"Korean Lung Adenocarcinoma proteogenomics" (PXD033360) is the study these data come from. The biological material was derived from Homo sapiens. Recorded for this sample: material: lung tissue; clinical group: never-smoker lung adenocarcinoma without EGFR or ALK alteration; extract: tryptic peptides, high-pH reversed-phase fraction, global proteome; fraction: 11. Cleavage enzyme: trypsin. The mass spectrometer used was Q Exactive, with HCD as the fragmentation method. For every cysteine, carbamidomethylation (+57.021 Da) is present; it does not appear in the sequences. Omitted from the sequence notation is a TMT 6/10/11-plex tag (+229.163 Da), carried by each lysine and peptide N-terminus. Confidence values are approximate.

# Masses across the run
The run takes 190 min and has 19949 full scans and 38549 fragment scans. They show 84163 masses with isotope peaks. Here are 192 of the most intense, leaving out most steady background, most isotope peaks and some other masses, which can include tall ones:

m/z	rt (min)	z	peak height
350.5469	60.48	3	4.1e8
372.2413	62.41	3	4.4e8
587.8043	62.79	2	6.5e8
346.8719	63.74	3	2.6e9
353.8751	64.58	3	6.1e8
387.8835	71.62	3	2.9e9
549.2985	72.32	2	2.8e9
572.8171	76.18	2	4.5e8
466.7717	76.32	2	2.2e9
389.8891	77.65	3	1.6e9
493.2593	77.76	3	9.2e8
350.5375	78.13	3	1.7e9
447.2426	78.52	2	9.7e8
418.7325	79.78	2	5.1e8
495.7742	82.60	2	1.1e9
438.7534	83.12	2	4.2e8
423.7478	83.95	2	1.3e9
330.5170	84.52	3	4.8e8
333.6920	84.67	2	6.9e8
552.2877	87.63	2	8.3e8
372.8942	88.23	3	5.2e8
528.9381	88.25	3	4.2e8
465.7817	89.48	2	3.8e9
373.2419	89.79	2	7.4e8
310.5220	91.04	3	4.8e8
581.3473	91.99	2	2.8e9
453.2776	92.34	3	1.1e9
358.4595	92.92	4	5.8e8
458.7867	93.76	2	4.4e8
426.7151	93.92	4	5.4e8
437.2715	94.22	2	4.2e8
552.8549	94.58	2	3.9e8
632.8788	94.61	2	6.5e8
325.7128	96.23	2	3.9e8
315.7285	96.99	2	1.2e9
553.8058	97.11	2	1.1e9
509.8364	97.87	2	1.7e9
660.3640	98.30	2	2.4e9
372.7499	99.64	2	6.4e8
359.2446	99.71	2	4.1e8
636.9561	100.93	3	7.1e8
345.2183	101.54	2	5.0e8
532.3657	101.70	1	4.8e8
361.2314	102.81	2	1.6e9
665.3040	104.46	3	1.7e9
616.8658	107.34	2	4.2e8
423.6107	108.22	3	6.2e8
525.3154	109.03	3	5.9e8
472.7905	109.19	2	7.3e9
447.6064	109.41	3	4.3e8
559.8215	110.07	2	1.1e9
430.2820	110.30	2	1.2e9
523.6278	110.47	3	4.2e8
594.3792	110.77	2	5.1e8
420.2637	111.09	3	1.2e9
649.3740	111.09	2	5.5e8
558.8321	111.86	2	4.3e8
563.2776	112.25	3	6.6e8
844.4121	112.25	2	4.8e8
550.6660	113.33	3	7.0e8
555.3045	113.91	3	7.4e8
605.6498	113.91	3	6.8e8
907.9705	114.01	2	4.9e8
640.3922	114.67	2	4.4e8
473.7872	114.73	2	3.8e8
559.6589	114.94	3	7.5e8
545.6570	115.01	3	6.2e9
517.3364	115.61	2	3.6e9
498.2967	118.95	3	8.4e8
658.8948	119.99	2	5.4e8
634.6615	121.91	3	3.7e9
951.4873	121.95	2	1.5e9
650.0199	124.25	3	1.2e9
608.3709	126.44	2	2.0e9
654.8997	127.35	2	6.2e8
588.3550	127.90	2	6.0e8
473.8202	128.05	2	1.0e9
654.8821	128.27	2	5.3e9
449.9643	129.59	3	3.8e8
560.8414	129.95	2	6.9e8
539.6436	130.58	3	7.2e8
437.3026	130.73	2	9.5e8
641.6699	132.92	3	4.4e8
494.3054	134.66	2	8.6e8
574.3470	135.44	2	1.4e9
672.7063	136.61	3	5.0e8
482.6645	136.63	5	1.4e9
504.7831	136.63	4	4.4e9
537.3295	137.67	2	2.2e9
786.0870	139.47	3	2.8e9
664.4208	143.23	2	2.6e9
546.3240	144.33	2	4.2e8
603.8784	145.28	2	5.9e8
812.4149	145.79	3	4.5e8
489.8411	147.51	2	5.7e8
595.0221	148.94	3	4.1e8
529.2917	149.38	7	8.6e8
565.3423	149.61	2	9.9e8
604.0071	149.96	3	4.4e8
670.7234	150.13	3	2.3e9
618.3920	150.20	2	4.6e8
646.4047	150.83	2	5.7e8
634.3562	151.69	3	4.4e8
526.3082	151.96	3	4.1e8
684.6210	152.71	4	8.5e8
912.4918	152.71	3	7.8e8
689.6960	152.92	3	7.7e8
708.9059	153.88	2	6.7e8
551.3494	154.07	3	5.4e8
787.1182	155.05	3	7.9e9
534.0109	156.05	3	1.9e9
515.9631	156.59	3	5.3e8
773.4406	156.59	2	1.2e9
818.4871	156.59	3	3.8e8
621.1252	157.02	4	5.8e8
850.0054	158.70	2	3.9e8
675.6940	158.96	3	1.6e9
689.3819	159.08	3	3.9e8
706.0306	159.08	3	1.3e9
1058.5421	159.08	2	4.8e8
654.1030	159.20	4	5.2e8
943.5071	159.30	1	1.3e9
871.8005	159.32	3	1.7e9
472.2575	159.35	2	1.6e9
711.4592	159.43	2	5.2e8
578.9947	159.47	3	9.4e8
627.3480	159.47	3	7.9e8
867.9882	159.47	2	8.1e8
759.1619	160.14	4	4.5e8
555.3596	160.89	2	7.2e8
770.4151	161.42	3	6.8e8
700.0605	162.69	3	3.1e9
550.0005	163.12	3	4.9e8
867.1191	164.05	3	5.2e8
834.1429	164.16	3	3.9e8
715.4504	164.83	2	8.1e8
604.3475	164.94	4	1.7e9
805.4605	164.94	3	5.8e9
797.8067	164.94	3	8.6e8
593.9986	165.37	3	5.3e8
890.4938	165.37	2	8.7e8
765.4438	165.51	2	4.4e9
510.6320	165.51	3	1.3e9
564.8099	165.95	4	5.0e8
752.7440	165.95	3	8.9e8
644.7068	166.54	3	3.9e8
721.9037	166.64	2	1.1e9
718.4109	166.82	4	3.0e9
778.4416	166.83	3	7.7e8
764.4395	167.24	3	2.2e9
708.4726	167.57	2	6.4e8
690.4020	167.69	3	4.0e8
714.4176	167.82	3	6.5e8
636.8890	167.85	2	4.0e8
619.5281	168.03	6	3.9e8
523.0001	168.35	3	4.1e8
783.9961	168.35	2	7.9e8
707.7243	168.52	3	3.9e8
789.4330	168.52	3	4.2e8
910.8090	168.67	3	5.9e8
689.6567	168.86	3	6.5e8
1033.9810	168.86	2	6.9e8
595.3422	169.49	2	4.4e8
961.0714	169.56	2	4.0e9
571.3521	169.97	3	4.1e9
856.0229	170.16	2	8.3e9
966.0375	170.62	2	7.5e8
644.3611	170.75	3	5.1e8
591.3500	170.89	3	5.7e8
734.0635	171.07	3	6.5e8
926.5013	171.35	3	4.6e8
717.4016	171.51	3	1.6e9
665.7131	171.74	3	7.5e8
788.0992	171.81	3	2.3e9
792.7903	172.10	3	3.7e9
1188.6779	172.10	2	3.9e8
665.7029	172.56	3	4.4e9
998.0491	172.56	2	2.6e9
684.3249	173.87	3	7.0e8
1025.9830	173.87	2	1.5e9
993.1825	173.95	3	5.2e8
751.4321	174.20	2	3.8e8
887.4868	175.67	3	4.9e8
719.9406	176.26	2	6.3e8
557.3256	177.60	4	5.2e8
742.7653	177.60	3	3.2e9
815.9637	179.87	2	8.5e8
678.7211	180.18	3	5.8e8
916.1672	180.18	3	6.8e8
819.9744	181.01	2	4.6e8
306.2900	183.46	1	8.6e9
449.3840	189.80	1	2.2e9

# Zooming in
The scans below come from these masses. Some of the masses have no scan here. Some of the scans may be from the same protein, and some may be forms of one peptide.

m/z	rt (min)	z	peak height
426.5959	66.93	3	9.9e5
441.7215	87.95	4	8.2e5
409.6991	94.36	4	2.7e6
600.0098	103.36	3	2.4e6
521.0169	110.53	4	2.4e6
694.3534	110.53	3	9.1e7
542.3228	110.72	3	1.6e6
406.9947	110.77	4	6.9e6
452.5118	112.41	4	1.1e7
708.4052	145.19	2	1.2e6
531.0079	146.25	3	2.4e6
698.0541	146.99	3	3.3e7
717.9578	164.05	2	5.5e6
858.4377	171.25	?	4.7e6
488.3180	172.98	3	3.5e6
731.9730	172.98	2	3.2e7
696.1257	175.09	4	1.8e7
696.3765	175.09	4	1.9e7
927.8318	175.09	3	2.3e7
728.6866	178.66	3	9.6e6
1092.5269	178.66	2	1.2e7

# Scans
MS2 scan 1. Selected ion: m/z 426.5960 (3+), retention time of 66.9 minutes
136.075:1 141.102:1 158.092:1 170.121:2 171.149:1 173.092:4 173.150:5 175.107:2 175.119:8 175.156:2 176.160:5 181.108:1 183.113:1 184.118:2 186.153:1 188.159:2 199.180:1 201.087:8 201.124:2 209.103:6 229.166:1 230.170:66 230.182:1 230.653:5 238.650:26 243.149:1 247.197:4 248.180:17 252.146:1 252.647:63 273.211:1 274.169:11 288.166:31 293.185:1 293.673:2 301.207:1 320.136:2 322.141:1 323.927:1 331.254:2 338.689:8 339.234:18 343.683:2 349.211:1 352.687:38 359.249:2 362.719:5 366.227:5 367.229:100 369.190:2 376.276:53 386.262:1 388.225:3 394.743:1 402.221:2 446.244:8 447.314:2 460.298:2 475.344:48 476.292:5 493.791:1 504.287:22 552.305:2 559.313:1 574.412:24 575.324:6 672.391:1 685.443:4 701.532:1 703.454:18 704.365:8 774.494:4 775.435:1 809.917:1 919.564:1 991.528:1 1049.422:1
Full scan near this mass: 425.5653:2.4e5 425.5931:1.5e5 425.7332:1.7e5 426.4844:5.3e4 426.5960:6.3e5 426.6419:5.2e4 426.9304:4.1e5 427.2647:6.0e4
Candidates:
1. HHAEVVK [confident]
From: Large ribosomal subunit protein bL21m (MRPL21, Q7Z2W9)
Labelled peaks:
y1	376.276
y2	475.344
y3	574.412
y4	703.454
y5	774.494
b1	367.229
b1(2+)	184.118
b2	504.287
b2(2+)	252.647
b3	575.324
b3(2+)	288.166
b4	704.365
b4(2+)	352.687
b5(2+)	402.221
y1-NH3	359.249
y4-H2O	685.443
b4-H2O(2+)	343.683
a1	339.234
a2	476.292
internal AE-CO	173.092
internal HA-CO	181.108
internal AE	201.087
internal HA	209.103
cleaved tag	230.170

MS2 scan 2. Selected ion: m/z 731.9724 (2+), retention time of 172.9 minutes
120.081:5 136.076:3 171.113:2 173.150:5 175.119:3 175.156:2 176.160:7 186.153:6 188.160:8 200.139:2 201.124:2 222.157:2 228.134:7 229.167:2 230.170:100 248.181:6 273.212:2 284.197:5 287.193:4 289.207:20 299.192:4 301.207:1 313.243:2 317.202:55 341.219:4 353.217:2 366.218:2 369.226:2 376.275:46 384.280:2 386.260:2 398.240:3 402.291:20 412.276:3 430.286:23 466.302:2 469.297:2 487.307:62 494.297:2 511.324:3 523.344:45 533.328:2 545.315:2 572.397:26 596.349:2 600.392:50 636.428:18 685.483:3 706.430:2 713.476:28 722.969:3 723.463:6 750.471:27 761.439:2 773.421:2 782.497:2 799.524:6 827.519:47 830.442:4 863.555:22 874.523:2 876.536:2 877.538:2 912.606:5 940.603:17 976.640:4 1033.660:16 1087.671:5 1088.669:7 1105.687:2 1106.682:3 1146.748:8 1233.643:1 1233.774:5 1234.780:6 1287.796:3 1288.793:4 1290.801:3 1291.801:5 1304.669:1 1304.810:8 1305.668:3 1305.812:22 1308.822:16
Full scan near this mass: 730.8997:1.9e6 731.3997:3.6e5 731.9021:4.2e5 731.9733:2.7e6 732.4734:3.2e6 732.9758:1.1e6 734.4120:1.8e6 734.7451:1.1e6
Candidates:
1. SIGILNIFK [confident]
From: Maestro heat-like repeat-containing protein family member 1 (MROH1, Q8NDA8)
Labelled peaks:
y1	376.275
y2	523.344
y3	636.428
y4	750.471
y5	863.555
y6	976.640
y7	1033.660
y8	1146.748
b1	317.202
b2	430.286
b3	487.307
b4	600.392
b5	713.476
b6	827.519
b7	940.603
b8	1087.671
b2-H2O	412.276
b3-H2O	469.297
a1	289.207
a2	402.291
a4	572.397
a5	685.483
a6	799.524
a7	912.606
prec-H2O(2+)	722.969
prec-NH3(2+)	723.463
internal IG	171.113
internal LN-CO	200.139
internal LN	228.134
internal IGI	284.197
internal ILN	341.219
internal GILN	398.240
imm F	120.081
cleaved tag	230.170

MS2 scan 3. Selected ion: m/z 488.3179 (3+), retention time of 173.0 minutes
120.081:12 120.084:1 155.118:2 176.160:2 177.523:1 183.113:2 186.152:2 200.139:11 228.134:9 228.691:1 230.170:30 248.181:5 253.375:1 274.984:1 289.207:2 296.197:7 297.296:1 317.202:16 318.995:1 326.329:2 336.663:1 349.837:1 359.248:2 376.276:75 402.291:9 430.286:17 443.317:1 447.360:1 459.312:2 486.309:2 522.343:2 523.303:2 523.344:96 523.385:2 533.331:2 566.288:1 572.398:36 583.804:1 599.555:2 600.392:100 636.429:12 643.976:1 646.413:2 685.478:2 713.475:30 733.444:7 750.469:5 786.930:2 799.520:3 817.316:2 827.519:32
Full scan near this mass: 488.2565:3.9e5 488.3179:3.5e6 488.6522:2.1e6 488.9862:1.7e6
Same neutral mass as scan 2, at another charge and at about the same time. Recurring here: scan 2's b2, b4, b5, b6, y1, y2, y3 and y4.
Candidates:
1. SIGILNIFK [confident]
From: Maestro heat-like repeat-containing protein family member 1 (MROH1, Q8NDA8)
Labelled peaks:
y1	376.276
y2	523.344
y3	636.429
y4	750.469
b1	317.202
b2	430.286
b4	600.392
b5	713.475
b6	827.519
y1-NH3	359.248
y4-NH3	733.444
a1	289.207
a2	402.291
a3	459.312
a4	572.398
a5	685.478
a6	799.520
internal LN-CO	200.139
internal LN	228.134
imm F	120.081
cleaved tag	230.170

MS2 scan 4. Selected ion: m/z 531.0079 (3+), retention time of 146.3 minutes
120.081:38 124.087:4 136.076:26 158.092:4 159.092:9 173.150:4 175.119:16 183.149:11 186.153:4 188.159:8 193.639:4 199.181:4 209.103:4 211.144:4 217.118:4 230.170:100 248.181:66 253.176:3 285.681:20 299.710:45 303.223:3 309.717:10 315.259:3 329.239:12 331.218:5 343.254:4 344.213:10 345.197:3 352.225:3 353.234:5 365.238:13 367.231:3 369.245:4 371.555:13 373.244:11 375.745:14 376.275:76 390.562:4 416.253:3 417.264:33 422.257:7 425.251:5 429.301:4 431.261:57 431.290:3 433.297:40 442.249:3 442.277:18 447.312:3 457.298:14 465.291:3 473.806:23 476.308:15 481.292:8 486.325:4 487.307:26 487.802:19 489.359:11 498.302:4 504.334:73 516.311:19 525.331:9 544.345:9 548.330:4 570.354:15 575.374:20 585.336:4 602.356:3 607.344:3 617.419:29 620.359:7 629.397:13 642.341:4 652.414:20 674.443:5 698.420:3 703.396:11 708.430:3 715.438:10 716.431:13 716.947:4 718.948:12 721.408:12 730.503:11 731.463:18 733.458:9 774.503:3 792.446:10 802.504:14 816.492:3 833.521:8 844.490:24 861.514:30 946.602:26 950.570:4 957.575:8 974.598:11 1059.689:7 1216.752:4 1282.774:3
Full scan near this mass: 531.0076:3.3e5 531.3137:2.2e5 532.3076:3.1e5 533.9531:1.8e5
Candidates:
1. RFLSQLIQK [confident]
From: RNA helicase aquarius (AQR, O60306)
Labelled peaks:
y1	376.275
y2	504.334
y3	617.419
y4	730.503
b1(2+)	193.639
b4	733.458
b4(2+)	367.231
b5	861.514
b5(2+)	431.261
b6	974.598
b6(2+)	487.802
b7(2+)	544.345
y2-H2O	486.325
y2-NH3	487.307
b2-NH3	516.311
b3-NH3	629.397
b4-H2O	715.438
b4-NH3	716.431
b5-NH3	844.490
b5-H2O(2+)	422.257
b6-NH3	957.575
a5	833.521
a6	946.602
prec-NH3(3+)	525.331
imm F	120.081
cleaved tag	230.170

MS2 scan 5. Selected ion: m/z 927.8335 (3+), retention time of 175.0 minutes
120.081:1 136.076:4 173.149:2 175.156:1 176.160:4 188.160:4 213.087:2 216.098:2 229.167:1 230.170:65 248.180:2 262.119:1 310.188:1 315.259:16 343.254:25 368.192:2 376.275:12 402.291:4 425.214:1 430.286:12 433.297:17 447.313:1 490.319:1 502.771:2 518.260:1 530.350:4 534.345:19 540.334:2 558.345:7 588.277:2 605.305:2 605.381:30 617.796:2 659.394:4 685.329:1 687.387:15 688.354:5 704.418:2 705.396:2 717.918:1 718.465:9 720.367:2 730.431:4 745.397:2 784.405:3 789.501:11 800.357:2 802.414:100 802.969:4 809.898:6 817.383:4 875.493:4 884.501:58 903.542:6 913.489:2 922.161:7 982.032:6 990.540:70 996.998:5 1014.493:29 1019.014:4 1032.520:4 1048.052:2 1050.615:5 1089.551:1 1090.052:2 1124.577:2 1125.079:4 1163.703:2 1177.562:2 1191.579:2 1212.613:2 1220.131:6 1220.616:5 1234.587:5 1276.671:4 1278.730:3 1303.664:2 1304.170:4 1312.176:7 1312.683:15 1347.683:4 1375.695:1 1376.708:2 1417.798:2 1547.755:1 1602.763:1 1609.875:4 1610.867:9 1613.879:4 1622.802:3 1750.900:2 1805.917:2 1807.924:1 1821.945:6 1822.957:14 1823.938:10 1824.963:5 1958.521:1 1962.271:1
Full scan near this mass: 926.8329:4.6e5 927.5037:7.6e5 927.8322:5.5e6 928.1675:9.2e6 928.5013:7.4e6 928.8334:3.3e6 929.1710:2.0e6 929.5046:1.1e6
Candidates:
1. LSQEDPDYGIRDLFNAIATGK [confident]
From: Catalase (CAT, P04040)
Labelled peaks:
y1	376.275
y2	433.297
y3	534.345
y4	605.381
y5	718.465
y6	789.501
y7	903.542
y8	1050.615
y9	1163.703
y10	1278.730
y11(2+)	717.918
y13(2+)	802.969
y14(2+)	884.501
y16(2+)	990.540
y17(2+)	1048.052
y20(2+)	1220.131
b1	343.254
b2	430.286
b3	558.345
b4	687.387
b5	802.414
b7	1014.493
b8	1177.562
b9	1234.587
b12(2+)	809.898
b15(2+)	996.998
b16(2+)	1032.520
b18(2+)	1124.577
y11-NH3	1417.798
y14-H2O(2+)	875.493
y16-NH3(2+)	982.032
b3-H2O	540.334
b5-H2O	784.405
a1	315.259
a2	402.291
a3	530.350
a4	659.394
prec-NH3(3+)	922.161
internal DP	213.087
internal SQ	216.098
internal FN	262.119
imm F	120.081
imm Y	136.076
cleaved tag	230.170
b18(2+) 13C	1125.079

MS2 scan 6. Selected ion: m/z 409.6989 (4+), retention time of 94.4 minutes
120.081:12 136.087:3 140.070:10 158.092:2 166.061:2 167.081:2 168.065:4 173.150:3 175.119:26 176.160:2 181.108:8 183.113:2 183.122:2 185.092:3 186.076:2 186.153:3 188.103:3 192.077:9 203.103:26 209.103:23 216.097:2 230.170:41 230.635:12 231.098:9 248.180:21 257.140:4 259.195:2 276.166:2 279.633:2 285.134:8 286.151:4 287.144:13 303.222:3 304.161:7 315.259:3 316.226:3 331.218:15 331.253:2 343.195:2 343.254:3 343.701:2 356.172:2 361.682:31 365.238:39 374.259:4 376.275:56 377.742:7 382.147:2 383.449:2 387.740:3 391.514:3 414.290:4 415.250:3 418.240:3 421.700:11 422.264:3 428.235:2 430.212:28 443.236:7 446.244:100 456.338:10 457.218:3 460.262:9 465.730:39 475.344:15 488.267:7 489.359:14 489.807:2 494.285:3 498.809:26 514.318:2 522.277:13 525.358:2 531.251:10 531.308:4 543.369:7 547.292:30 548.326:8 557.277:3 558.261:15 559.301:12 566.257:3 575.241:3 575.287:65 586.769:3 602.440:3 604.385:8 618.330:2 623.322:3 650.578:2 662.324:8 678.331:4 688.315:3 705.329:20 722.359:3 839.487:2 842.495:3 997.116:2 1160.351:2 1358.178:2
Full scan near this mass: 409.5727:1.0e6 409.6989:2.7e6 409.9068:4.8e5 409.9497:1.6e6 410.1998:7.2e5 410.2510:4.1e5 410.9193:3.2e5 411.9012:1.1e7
Candidates:
1. TDEMAHFDRER [confident]
From: Catalase (CAT, P04040)
Labelled peaks:
y1	175.119
y2	304.161
y3	460.262
y3(2+)	230.635
y5	722.359
y5(2+)	361.682
y6(2+)	430.212
y6(3+)	287.144
y7(2+)	465.730
b1	331.218
b2	446.244
b3	575.287
b7(2+)	531.251
y1-NH3	158.092
y2-H2O	286.151
y3-NH3	443.236
y4-NH3	558.261
y4-NH3(2+)	279.633
y5-NH3	705.329
y6-NH3(2+)	421.700
y7-NH3(2+)	457.218
y9-H2O(2+)	586.769
b2-H2O	428.235
b3-H2O	557.277
b4-H2O	688.315
a1	303.222
a3	547.292
internal AH-CO	181.108
internal AH	209.103
internal HF-CO	257.140
internal HF	285.134
internal AHF	356.172
imm F	120.081
cleaved tag	230.170

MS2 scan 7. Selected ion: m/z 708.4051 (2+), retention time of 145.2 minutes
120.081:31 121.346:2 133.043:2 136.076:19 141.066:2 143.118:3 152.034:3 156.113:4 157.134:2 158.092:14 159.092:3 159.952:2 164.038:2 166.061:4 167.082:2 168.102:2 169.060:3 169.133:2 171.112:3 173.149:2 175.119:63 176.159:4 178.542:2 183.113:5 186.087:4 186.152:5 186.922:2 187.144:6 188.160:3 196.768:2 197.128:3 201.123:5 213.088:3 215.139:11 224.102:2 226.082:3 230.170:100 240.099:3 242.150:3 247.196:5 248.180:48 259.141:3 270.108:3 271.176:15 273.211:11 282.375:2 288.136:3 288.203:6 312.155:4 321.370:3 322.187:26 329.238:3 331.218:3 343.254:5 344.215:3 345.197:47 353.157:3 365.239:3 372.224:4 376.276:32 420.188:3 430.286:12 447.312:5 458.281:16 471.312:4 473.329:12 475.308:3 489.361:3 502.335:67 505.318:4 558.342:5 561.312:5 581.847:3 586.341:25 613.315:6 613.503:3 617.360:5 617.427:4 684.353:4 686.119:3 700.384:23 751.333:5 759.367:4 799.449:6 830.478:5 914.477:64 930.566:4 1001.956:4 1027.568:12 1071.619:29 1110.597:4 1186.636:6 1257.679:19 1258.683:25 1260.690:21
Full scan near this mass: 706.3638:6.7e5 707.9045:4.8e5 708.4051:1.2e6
Candidates:
1. DLQNVN(+0.98)ITLR [confident]
From: Prohibitin 1 (PHB1, P35232)
Labelled peaks:
y1	175.119
y2	288.203
y4	502.335
y5	617.360
y7	830.478
y9	1071.619
b1	345.197
b2	458.281
b3	586.341
b4	700.384
b5	799.449
b6	914.477
b7	1027.568
y1-NH3	158.092
y2-NH3	271.176
y3-NH3	372.224
b8-H2O	1110.597
a2	430.286
a3	558.342
internal IT-CO	187.144
internal IT-H2O	197.128
internal IT	215.139
internal LQ	242.150
cleaved tag	230.170

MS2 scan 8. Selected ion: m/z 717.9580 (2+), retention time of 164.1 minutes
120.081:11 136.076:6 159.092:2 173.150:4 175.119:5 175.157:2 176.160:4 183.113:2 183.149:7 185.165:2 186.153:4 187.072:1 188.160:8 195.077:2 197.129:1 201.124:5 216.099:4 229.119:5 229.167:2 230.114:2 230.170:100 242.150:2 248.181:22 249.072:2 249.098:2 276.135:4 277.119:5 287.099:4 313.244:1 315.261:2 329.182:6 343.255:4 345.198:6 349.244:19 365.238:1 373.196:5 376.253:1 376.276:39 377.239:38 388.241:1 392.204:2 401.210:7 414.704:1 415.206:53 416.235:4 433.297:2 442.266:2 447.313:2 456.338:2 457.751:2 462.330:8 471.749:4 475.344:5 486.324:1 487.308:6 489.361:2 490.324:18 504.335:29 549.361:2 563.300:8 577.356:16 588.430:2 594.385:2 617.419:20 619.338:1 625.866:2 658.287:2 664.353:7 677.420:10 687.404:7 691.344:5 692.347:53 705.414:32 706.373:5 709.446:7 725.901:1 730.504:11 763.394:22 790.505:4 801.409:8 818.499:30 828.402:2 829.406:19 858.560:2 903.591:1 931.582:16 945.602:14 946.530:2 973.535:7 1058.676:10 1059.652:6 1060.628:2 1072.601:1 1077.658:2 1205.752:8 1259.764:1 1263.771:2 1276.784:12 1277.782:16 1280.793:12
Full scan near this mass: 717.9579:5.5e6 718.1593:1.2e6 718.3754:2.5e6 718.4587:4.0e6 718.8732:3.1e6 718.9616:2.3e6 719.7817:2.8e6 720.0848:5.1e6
Compared with scan 4, the neutral mass is about 156.10 Da lighter. The peaks in common include scan 4's y1, y2, y3 and y4. Moved by the same mass: scan 4's b4 to 577.356 (b3 here), b5 to 705.414 (b4 here), b6 to 818.499 (b5 here).
Candidates:
1. FLSQLIQK [confident]
From: RNA helicase aquarius (AQR, O60306)
Labelled peaks:
y1	376.276
y2	504.335
y3	617.419
y4	730.504
y5	858.560
y6	945.602
y7	1058.676
b1	377.239
b2	490.324
b3	577.356
b4	705.414
b5	818.499
b6	931.582
y2-H2O	486.324
y2-NH3	487.308
b4-H2O	687.404
a1	349.244
a2	462.330
a3	549.361
a4	677.420
a5	790.505
a6	903.591
prec-NH3(2+)	709.446
internal LSQ	329.182
internal LSQL	442.266
imm F	120.081
cleaved tag	230.170

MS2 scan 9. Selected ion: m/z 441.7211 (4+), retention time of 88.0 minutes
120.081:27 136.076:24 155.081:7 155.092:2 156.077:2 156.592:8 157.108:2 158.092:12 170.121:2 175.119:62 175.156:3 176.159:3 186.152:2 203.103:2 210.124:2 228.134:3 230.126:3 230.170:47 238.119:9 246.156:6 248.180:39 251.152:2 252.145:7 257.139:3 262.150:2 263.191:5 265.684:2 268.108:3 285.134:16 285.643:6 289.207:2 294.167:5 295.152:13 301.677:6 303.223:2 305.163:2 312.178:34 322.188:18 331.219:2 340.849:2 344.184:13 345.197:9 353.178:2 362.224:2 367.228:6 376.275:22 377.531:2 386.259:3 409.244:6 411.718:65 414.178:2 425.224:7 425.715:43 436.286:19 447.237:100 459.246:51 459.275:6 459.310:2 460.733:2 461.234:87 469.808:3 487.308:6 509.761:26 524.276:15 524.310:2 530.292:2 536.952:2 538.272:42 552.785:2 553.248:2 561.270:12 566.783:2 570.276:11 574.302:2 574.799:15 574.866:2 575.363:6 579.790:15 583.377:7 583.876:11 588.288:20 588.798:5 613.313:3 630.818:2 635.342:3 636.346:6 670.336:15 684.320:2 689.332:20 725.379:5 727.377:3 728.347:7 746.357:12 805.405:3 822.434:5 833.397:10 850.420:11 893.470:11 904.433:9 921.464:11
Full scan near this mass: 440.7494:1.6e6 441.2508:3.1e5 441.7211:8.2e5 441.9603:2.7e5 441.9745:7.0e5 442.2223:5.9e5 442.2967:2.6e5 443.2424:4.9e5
Candidates:
1. DREGYAPGTEFHR [confident]
From: Caspase-2 (CASP2, P42575)
Labelled peaks:
y1	175.119
y2	312.178
y2(2+)	156.592
y3	459.246
y3(2+)	230.126
y4	588.288
y5	689.332
y6	746.357
b1	345.197
b2(2+)	251.152
b4(2+)	344.184
b5	850.420
b5(2+)	425.715
b6	921.464
b6(2+)	461.234
b7(2+)	509.761
b8(2+)	538.272
b9(2+)	588.798
y1-H2O	157.108
y1-NH3	158.092
y2-H2O	294.167
y2-NH3	295.152
y4-H2O	570.276
y4-H2O(2+)	285.643
y6-H2O	728.347
b3-NH3	613.313
b4-NH3	670.336
b5-NH3	833.397
b6-NH3	904.433
b9-H2O(2+)	579.790
a5	822.434
a6	893.470
internal PG	155.081
internal FH-CO	257.139
internal FH	285.134
internal EFH	414.178
imm F	120.081
imm Y	136.076
cleaved tag	230.170

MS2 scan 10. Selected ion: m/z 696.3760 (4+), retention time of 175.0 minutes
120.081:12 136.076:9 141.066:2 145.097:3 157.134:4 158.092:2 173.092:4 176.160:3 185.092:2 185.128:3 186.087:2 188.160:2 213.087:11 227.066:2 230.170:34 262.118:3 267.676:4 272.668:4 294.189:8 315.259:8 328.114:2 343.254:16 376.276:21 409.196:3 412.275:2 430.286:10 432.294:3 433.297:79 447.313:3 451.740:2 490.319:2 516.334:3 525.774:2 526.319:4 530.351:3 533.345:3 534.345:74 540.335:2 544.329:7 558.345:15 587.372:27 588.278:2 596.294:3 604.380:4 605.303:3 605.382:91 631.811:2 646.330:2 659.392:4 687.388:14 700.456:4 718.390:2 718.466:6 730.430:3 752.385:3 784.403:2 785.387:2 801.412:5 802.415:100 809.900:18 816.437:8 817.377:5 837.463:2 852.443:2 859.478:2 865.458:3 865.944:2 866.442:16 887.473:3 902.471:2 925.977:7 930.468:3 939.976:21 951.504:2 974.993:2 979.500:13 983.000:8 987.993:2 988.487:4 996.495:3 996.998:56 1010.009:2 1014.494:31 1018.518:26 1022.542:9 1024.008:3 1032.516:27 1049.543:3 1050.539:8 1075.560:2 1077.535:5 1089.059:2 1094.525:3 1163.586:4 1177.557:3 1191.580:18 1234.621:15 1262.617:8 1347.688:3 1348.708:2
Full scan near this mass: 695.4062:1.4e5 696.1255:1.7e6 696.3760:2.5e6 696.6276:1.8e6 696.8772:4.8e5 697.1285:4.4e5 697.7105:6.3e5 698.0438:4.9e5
Candidates:
1. LSQEDPDYGIRDLFNAIATGK isolated at M+1 [confident]
From: Catalase (CAT, P04040)
Labelled peaks:
y1	376.276
y2	433.297
y3	534.345
y3(2+)	267.676
y4	605.382
y5	718.466
b1	343.254
b2	430.286
b3	558.345
b4	687.388
b5	802.415
b7	1014.494
b8	1177.557
b11(2+)	752.385
b12(2+)	809.900
b13(2+)	866.442
b14(2+)	939.976
b15(2+)	996.998
b16(2+)	1032.516
b17(2+)	1089.059
y3-H2O	516.334
y4-H2O	587.372
y4-H2O(2+)	294.189
y5-H2O	700.456
b2-H2O	412.275
b3-H2O	540.335
b5-H2O	784.403
b5-NH3	785.387
b15-H2O(2+)	987.993
b15-NH3(2+)	988.487
b16-NH3(2+)	1024.008
a1	315.259
a3	530.351
a4	659.392
internal AT-CO	145.097
internal AI-CO	157.134
internal NA-CO	158.092
internal AT	173.092
internal DP-CO	185.092
internal AI	185.128
internal NA	186.087
internal DP	213.087
internal FN	262.118
internal DPD	328.114
imm F	120.081
imm Y	136.076
cleaved tag	230.170

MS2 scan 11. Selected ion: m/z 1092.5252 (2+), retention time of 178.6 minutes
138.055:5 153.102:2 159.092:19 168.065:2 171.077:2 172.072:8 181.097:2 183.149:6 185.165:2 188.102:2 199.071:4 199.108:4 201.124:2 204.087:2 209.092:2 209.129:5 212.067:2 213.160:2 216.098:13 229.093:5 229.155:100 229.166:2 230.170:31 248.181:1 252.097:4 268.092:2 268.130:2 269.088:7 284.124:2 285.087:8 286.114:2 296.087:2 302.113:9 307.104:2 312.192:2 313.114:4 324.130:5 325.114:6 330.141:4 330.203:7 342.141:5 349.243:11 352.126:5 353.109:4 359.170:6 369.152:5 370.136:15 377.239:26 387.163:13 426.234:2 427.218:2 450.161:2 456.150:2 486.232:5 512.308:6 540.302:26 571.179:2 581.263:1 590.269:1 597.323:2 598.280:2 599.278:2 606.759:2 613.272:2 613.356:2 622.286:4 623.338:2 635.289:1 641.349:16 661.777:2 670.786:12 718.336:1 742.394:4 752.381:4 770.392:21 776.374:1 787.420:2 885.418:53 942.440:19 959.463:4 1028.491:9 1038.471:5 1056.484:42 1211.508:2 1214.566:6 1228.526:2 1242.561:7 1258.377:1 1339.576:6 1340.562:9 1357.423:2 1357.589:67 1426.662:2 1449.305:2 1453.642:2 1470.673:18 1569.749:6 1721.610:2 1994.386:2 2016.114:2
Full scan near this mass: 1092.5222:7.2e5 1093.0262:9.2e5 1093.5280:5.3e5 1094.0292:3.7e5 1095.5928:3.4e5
Candidates:
1. FYTEDGNWDLVGNNTPI [confident]
From: Catalase (CAT, P04040)
Labelled peaks:
y2	229.155
y3	330.203
b1	377.239
b2	540.302
b3	641.349
b4	770.392
b5	885.418
b6	942.440
b7	1056.484
b8	1242.561
b9	1357.589
b10	1470.673
b11	1569.749
y3-H2O	312.192
y4-H2O	426.234
y4-NH3	427.218
y6-NH3	598.280
b3-H2O	623.338
b4-H2O	752.381
b7-H2O	1038.471
b9-H2O	1339.576
b9-NH3	1340.562
b10-NH3	1453.642
a1	349.243
a2	512.308
a3	613.356
a4	742.394
a7	1028.491
a8	1214.566
internal GN	172.072
internal TP-H2O	181.097
internal LV-CO	185.165
internal NT-CO	188.102
internal TP	199.108
internal LV	213.160
internal NT	216.098
internal NN	229.093
internal GNN	286.114
internal WD	302.113
internal NNT	330.141
internal GNNT	387.163
imm W	159.092
cleaved tag	230.170

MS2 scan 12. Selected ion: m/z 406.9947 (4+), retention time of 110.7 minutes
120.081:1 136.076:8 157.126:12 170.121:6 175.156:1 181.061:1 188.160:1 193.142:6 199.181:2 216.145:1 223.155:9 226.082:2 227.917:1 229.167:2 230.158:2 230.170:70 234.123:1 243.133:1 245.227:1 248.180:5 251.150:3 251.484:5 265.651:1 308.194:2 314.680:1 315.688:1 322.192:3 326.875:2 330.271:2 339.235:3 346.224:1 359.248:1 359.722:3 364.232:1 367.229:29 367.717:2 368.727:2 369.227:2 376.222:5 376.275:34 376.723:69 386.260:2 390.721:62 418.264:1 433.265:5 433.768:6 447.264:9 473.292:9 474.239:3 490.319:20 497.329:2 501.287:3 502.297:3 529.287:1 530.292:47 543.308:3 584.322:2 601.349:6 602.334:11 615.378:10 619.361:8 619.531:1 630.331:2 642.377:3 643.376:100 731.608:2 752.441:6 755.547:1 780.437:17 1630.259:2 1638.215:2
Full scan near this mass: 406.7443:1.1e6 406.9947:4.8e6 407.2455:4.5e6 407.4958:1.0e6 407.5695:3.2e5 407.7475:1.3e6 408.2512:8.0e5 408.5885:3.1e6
Candidates:
1. HYLHIIENK [confident]
From: Phenylalanine--tRNA ligase beta subunit (FARSB, Q9NSD9)
Labelled peaks:
y1	376.275
y2	490.319
y3	619.361
b1	367.229
b2	530.292
b2(2+)	265.651
b3	643.376
b3(2+)	322.192
b4	780.437
b4(2+)	390.721
b5(2+)	447.264
y1-NH3	359.248
y2-NH3	473.292
y3-H2O	601.349
y3-NH3	602.334
a1	339.235
a2	502.297
a3	615.378
a4	752.441
internal LH-CO	223.155
internal IE	243.133
internal LH	251.150
internal LHI	364.232
imm Y	136.076
cleaved tag	230.170

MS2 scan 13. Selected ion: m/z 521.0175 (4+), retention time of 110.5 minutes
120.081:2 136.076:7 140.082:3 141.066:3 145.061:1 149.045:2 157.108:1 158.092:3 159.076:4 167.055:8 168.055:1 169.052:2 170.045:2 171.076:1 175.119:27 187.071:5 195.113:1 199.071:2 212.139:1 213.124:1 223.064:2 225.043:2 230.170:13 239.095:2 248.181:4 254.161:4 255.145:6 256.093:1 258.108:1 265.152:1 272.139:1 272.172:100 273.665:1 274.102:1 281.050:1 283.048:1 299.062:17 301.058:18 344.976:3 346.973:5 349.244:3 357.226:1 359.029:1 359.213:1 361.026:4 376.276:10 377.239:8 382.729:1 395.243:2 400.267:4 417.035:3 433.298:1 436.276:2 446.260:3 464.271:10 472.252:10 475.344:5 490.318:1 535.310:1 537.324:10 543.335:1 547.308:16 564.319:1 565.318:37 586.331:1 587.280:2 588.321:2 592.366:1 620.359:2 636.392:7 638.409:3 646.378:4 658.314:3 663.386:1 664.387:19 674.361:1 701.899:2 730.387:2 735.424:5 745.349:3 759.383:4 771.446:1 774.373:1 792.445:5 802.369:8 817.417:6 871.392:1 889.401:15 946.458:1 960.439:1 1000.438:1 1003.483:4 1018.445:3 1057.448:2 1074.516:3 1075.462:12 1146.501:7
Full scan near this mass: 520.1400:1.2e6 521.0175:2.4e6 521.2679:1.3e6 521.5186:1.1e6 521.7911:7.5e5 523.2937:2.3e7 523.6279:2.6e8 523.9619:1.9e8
Candidates:
1. FSTVAGESGSADTVRDPR [probable]
From: Catalase (CAT, P04040)
Labelled peaks:
y1	175.119
y2	272.172
b1	377.239
b2	464.271
b3	565.318
b4	664.387
b5	735.424
b6	792.445
y1-H2O	157.108
y1-NH3	158.092
y2-H2O	254.161
y2-NH3	255.145
b2-H2O	446.260
b3-H2O	547.308
b4-H2O	646.378
a1	349.244
a2	436.276
a3	537.324
a4	636.392
internal SA-H2O	141.066
internal SG	145.061
internal SA	159.076
internal GE	187.071
internal GES-H2O	256.093
internal AGE	258.108
internal GES	274.102
internal TVR	357.226
internal DTVR	472.252
imm F	120.081
cleaved tag	230.170

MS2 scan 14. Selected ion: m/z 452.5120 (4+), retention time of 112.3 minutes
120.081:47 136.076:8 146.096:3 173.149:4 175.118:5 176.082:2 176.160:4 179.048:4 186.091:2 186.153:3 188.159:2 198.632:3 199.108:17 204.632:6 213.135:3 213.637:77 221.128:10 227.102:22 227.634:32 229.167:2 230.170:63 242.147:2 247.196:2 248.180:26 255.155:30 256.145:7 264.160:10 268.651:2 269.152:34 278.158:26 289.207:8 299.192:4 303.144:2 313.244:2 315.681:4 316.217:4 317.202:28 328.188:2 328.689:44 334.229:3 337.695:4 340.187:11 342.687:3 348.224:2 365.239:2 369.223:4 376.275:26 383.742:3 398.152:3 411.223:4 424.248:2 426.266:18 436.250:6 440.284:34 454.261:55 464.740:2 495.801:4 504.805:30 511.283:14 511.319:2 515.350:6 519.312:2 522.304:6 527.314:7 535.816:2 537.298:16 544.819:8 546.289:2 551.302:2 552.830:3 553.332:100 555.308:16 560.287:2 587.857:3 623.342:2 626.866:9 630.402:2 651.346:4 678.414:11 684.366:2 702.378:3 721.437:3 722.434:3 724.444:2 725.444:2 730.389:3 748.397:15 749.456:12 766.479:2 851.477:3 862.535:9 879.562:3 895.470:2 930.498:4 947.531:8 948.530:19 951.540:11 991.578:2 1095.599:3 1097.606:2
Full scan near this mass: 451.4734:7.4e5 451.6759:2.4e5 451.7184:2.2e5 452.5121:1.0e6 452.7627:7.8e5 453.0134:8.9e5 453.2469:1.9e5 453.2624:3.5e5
Candidates:
1. SHTFPELAYRK [confident]
From: Phenylalanine--tRNA ligase beta subunit (FARSB, Q9NSD9)
Labelled peaks:
y1	376.275
y3(2+)	348.224
y4	766.479
y4(2+)	383.742
y5	879.562
y5(2+)	440.284
y6(2+)	504.805
y7(2+)	553.332
y7(3+)	369.223
y8(2+)	626.866
b1	317.202
b2	454.261
b2(2+)	227.634
b3	555.308
b3(2+)	278.158
b4	702.378
b6(2+)	464.740
y2-NH3	515.350
y3-NH3	678.414
y4-NH3	749.456
y5-NH3	862.535
y6-NH3	991.578
y6-H2O(2+)	495.801
y7-NH3(2+)	544.819
b2-H2O	436.250
b3-H2O	537.298
b3-H2O(2+)	269.152
b4-H2O	684.366
b4-H2O(2+)	342.687
a1	289.207
a2	426.266
a3	527.314
internal PE-CO	199.108
internal PE	227.102
internal PEL	340.187
internal PELA	411.223
internal PELAYR	730.389
imm F	120.081
imm Y	136.076
cleaved tag	230.170

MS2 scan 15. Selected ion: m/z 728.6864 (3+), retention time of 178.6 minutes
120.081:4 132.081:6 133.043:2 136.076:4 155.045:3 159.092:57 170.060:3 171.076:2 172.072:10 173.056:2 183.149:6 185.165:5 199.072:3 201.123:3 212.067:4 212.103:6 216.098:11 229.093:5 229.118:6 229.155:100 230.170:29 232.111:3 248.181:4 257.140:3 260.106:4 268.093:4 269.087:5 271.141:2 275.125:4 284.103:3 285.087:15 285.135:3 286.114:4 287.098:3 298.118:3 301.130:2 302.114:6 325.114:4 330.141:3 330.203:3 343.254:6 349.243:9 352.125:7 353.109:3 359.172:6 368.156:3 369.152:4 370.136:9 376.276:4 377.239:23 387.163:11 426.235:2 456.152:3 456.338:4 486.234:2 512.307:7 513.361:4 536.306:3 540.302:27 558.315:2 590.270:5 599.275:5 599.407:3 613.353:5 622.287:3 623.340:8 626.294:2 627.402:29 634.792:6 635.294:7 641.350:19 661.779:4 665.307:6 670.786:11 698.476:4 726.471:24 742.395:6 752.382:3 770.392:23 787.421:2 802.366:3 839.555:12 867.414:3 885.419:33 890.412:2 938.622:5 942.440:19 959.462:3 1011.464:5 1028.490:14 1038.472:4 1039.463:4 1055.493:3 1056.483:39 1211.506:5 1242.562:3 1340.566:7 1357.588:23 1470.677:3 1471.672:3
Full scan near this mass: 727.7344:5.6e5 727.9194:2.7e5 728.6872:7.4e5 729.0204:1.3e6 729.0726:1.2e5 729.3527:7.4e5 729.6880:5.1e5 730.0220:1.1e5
Same neutral mass as scan 11, in a different charge state and at about the same time. Recurring here: scan 11's b5, b6, b7, b8, b9, b10, y2 and y3.
Candidates:
1. FYTEDGNWDLVGNNTPI [confident]
From: Catalase (CAT, P04040)
Labelled peaks:
y2	229.155
y3	330.203
b1	377.239
b2	540.302
b3	641.350
b4	770.392
b5	885.419
b6	942.440
b7	1056.483
b8	1242.562
b9	1357.588
b10	1470.677
y4-H2O	426.235
b3-H2O	623.340
b4-H2O	752.382
b5-H2O	867.414
b7-H2O	1038.472
b7-NH3	1039.463
b9-NH3	1340.566
a1	349.243
a2	512.307
a3	613.353
a4	742.395
a7	1028.490
internal GN	172.072
internal DG	173.056
internal DL-CO	201.123
internal NT	216.098
internal NN	229.093
internal DL	229.118
internal VGN	271.141
internal GNN	286.114
internal DGN	287.098
internal NW	301.130
internal WD	302.114
internal NNT	330.141
internal GNNT	387.163
imm F	120.081
imm Y	136.076
imm W	159.092
cleaved tag	230.170
b10 13C	1471.672

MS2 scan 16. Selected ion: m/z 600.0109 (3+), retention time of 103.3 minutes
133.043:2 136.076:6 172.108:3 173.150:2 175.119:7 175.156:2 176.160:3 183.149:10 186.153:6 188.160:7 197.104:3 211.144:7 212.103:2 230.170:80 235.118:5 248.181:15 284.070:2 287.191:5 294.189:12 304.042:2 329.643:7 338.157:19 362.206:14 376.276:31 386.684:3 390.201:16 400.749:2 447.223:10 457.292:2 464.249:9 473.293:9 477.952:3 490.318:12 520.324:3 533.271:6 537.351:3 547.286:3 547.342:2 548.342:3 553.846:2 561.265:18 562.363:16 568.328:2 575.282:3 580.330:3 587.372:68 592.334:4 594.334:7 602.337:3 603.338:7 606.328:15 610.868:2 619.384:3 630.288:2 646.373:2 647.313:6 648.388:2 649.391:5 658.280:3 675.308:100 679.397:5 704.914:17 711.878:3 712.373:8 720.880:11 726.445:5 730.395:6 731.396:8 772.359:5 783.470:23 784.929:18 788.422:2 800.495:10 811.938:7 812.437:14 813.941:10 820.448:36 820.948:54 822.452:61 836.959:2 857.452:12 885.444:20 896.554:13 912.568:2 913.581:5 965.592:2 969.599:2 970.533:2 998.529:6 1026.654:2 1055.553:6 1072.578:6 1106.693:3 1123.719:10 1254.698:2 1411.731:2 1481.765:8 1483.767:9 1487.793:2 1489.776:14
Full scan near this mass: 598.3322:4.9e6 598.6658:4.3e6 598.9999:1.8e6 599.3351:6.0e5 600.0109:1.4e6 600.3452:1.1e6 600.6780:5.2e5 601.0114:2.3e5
Candidates:
1. CGNNPLIGRPNK [confident]
From: RNA helicase aquarius (AQR, O60306)
Labelled peaks:
y1	376.276
y2	490.318
y3	587.372
y3(2+)	294.189
y5	800.495
y5(2+)	400.749
y6	913.581
y6(2+)	457.292
y7	1026.654
y8	1123.719
y8(2+)	562.363
y9(2+)	619.384
y11(2+)	704.914
b1	390.201
b2	447.223
b3	561.265
b4	675.308
b5	772.359
b6	885.444
b7	998.529
b8	1055.553
b9(2+)	606.328
b11(2+)	711.878
y2-NH3	473.293
y4-NH3	726.445
y5-NH3	783.470
y6-NH3	896.554
y8-NH3	1106.693
y8-NH3(2+)	553.846
y9-NH3(2+)	610.868
b4-NH3	658.280
a1	362.206
a3	533.271
a4	647.313
a6	857.452
a7	970.533
prec-NH3(3+)	594.334
internal PL-CO	183.149
internal PL	211.144
internal NP	212.103
internal PLIGR	537.351
imm C(cam)	133.043
cleaved tag	230.170

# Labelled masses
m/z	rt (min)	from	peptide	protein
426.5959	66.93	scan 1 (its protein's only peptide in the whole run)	HHAEVVK	MRPL21 (rests on one peptide)
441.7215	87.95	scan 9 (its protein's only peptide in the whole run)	DREGYAPGTEFHR	CASP2 (rests on one peptide)
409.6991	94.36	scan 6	TDEMAHFDRER	CAT
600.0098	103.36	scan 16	CGNNPLIGRPNK	AQR
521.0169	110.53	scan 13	FSTVAGESGSADTVRDPR	CAT
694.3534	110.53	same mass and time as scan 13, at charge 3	FSTVAGESGSADTVRDPR	CAT
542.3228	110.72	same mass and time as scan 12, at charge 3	HYLHIIENK	FARSB
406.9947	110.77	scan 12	HYLHIIENK	FARSB
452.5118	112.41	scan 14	SHTFPELAYRK	FARSB
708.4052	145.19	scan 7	DLQNVN(+0.98)ITLR	PHB1
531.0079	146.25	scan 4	RFLSQLIQK	AQR
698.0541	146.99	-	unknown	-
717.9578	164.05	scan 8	FLSQLIQK	AQR
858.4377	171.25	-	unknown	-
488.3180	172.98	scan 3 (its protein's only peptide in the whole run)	SIGILNIFK	MROH1 (rests on one peptide)
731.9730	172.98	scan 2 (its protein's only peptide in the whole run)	SIGILNIFK	MROH1 (rests on one peptide)
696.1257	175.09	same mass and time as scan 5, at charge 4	LSQEDPDYGIRDLFNAIATGK	CAT
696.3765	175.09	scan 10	LSQEDPDYGIRDLFNAIATGK isolated at M+1	CAT
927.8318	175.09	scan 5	LSQEDPDYGIRDLFNAIATGK	CAT
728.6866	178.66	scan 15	FYTEDGNWDLVGNNTPI	CAT
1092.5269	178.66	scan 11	FYTEDGNWDLVGNNTPI	CAT

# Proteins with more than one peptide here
- Scans 4, 8 and 16: 3 peptides of RNA helicase aquarius (AQR, O60306). These scans cover residues 220-228 and 1245-1256 of its 1485 residues.
- Scans 5, 6, 10, 11, 13 and 15: 4 peptides of Catalase (CAT, P04040). These scans cover residues 58-68, 113-130, 136-152 and 253-273 of its 527 residues.
- Scans 12 and 14: 2 peptides of Phenylalanine--tRNA ligase beta subunit (FARSB, Q9NSD9). These scans cover residues 209-217 and 296-306 of its 589 residues.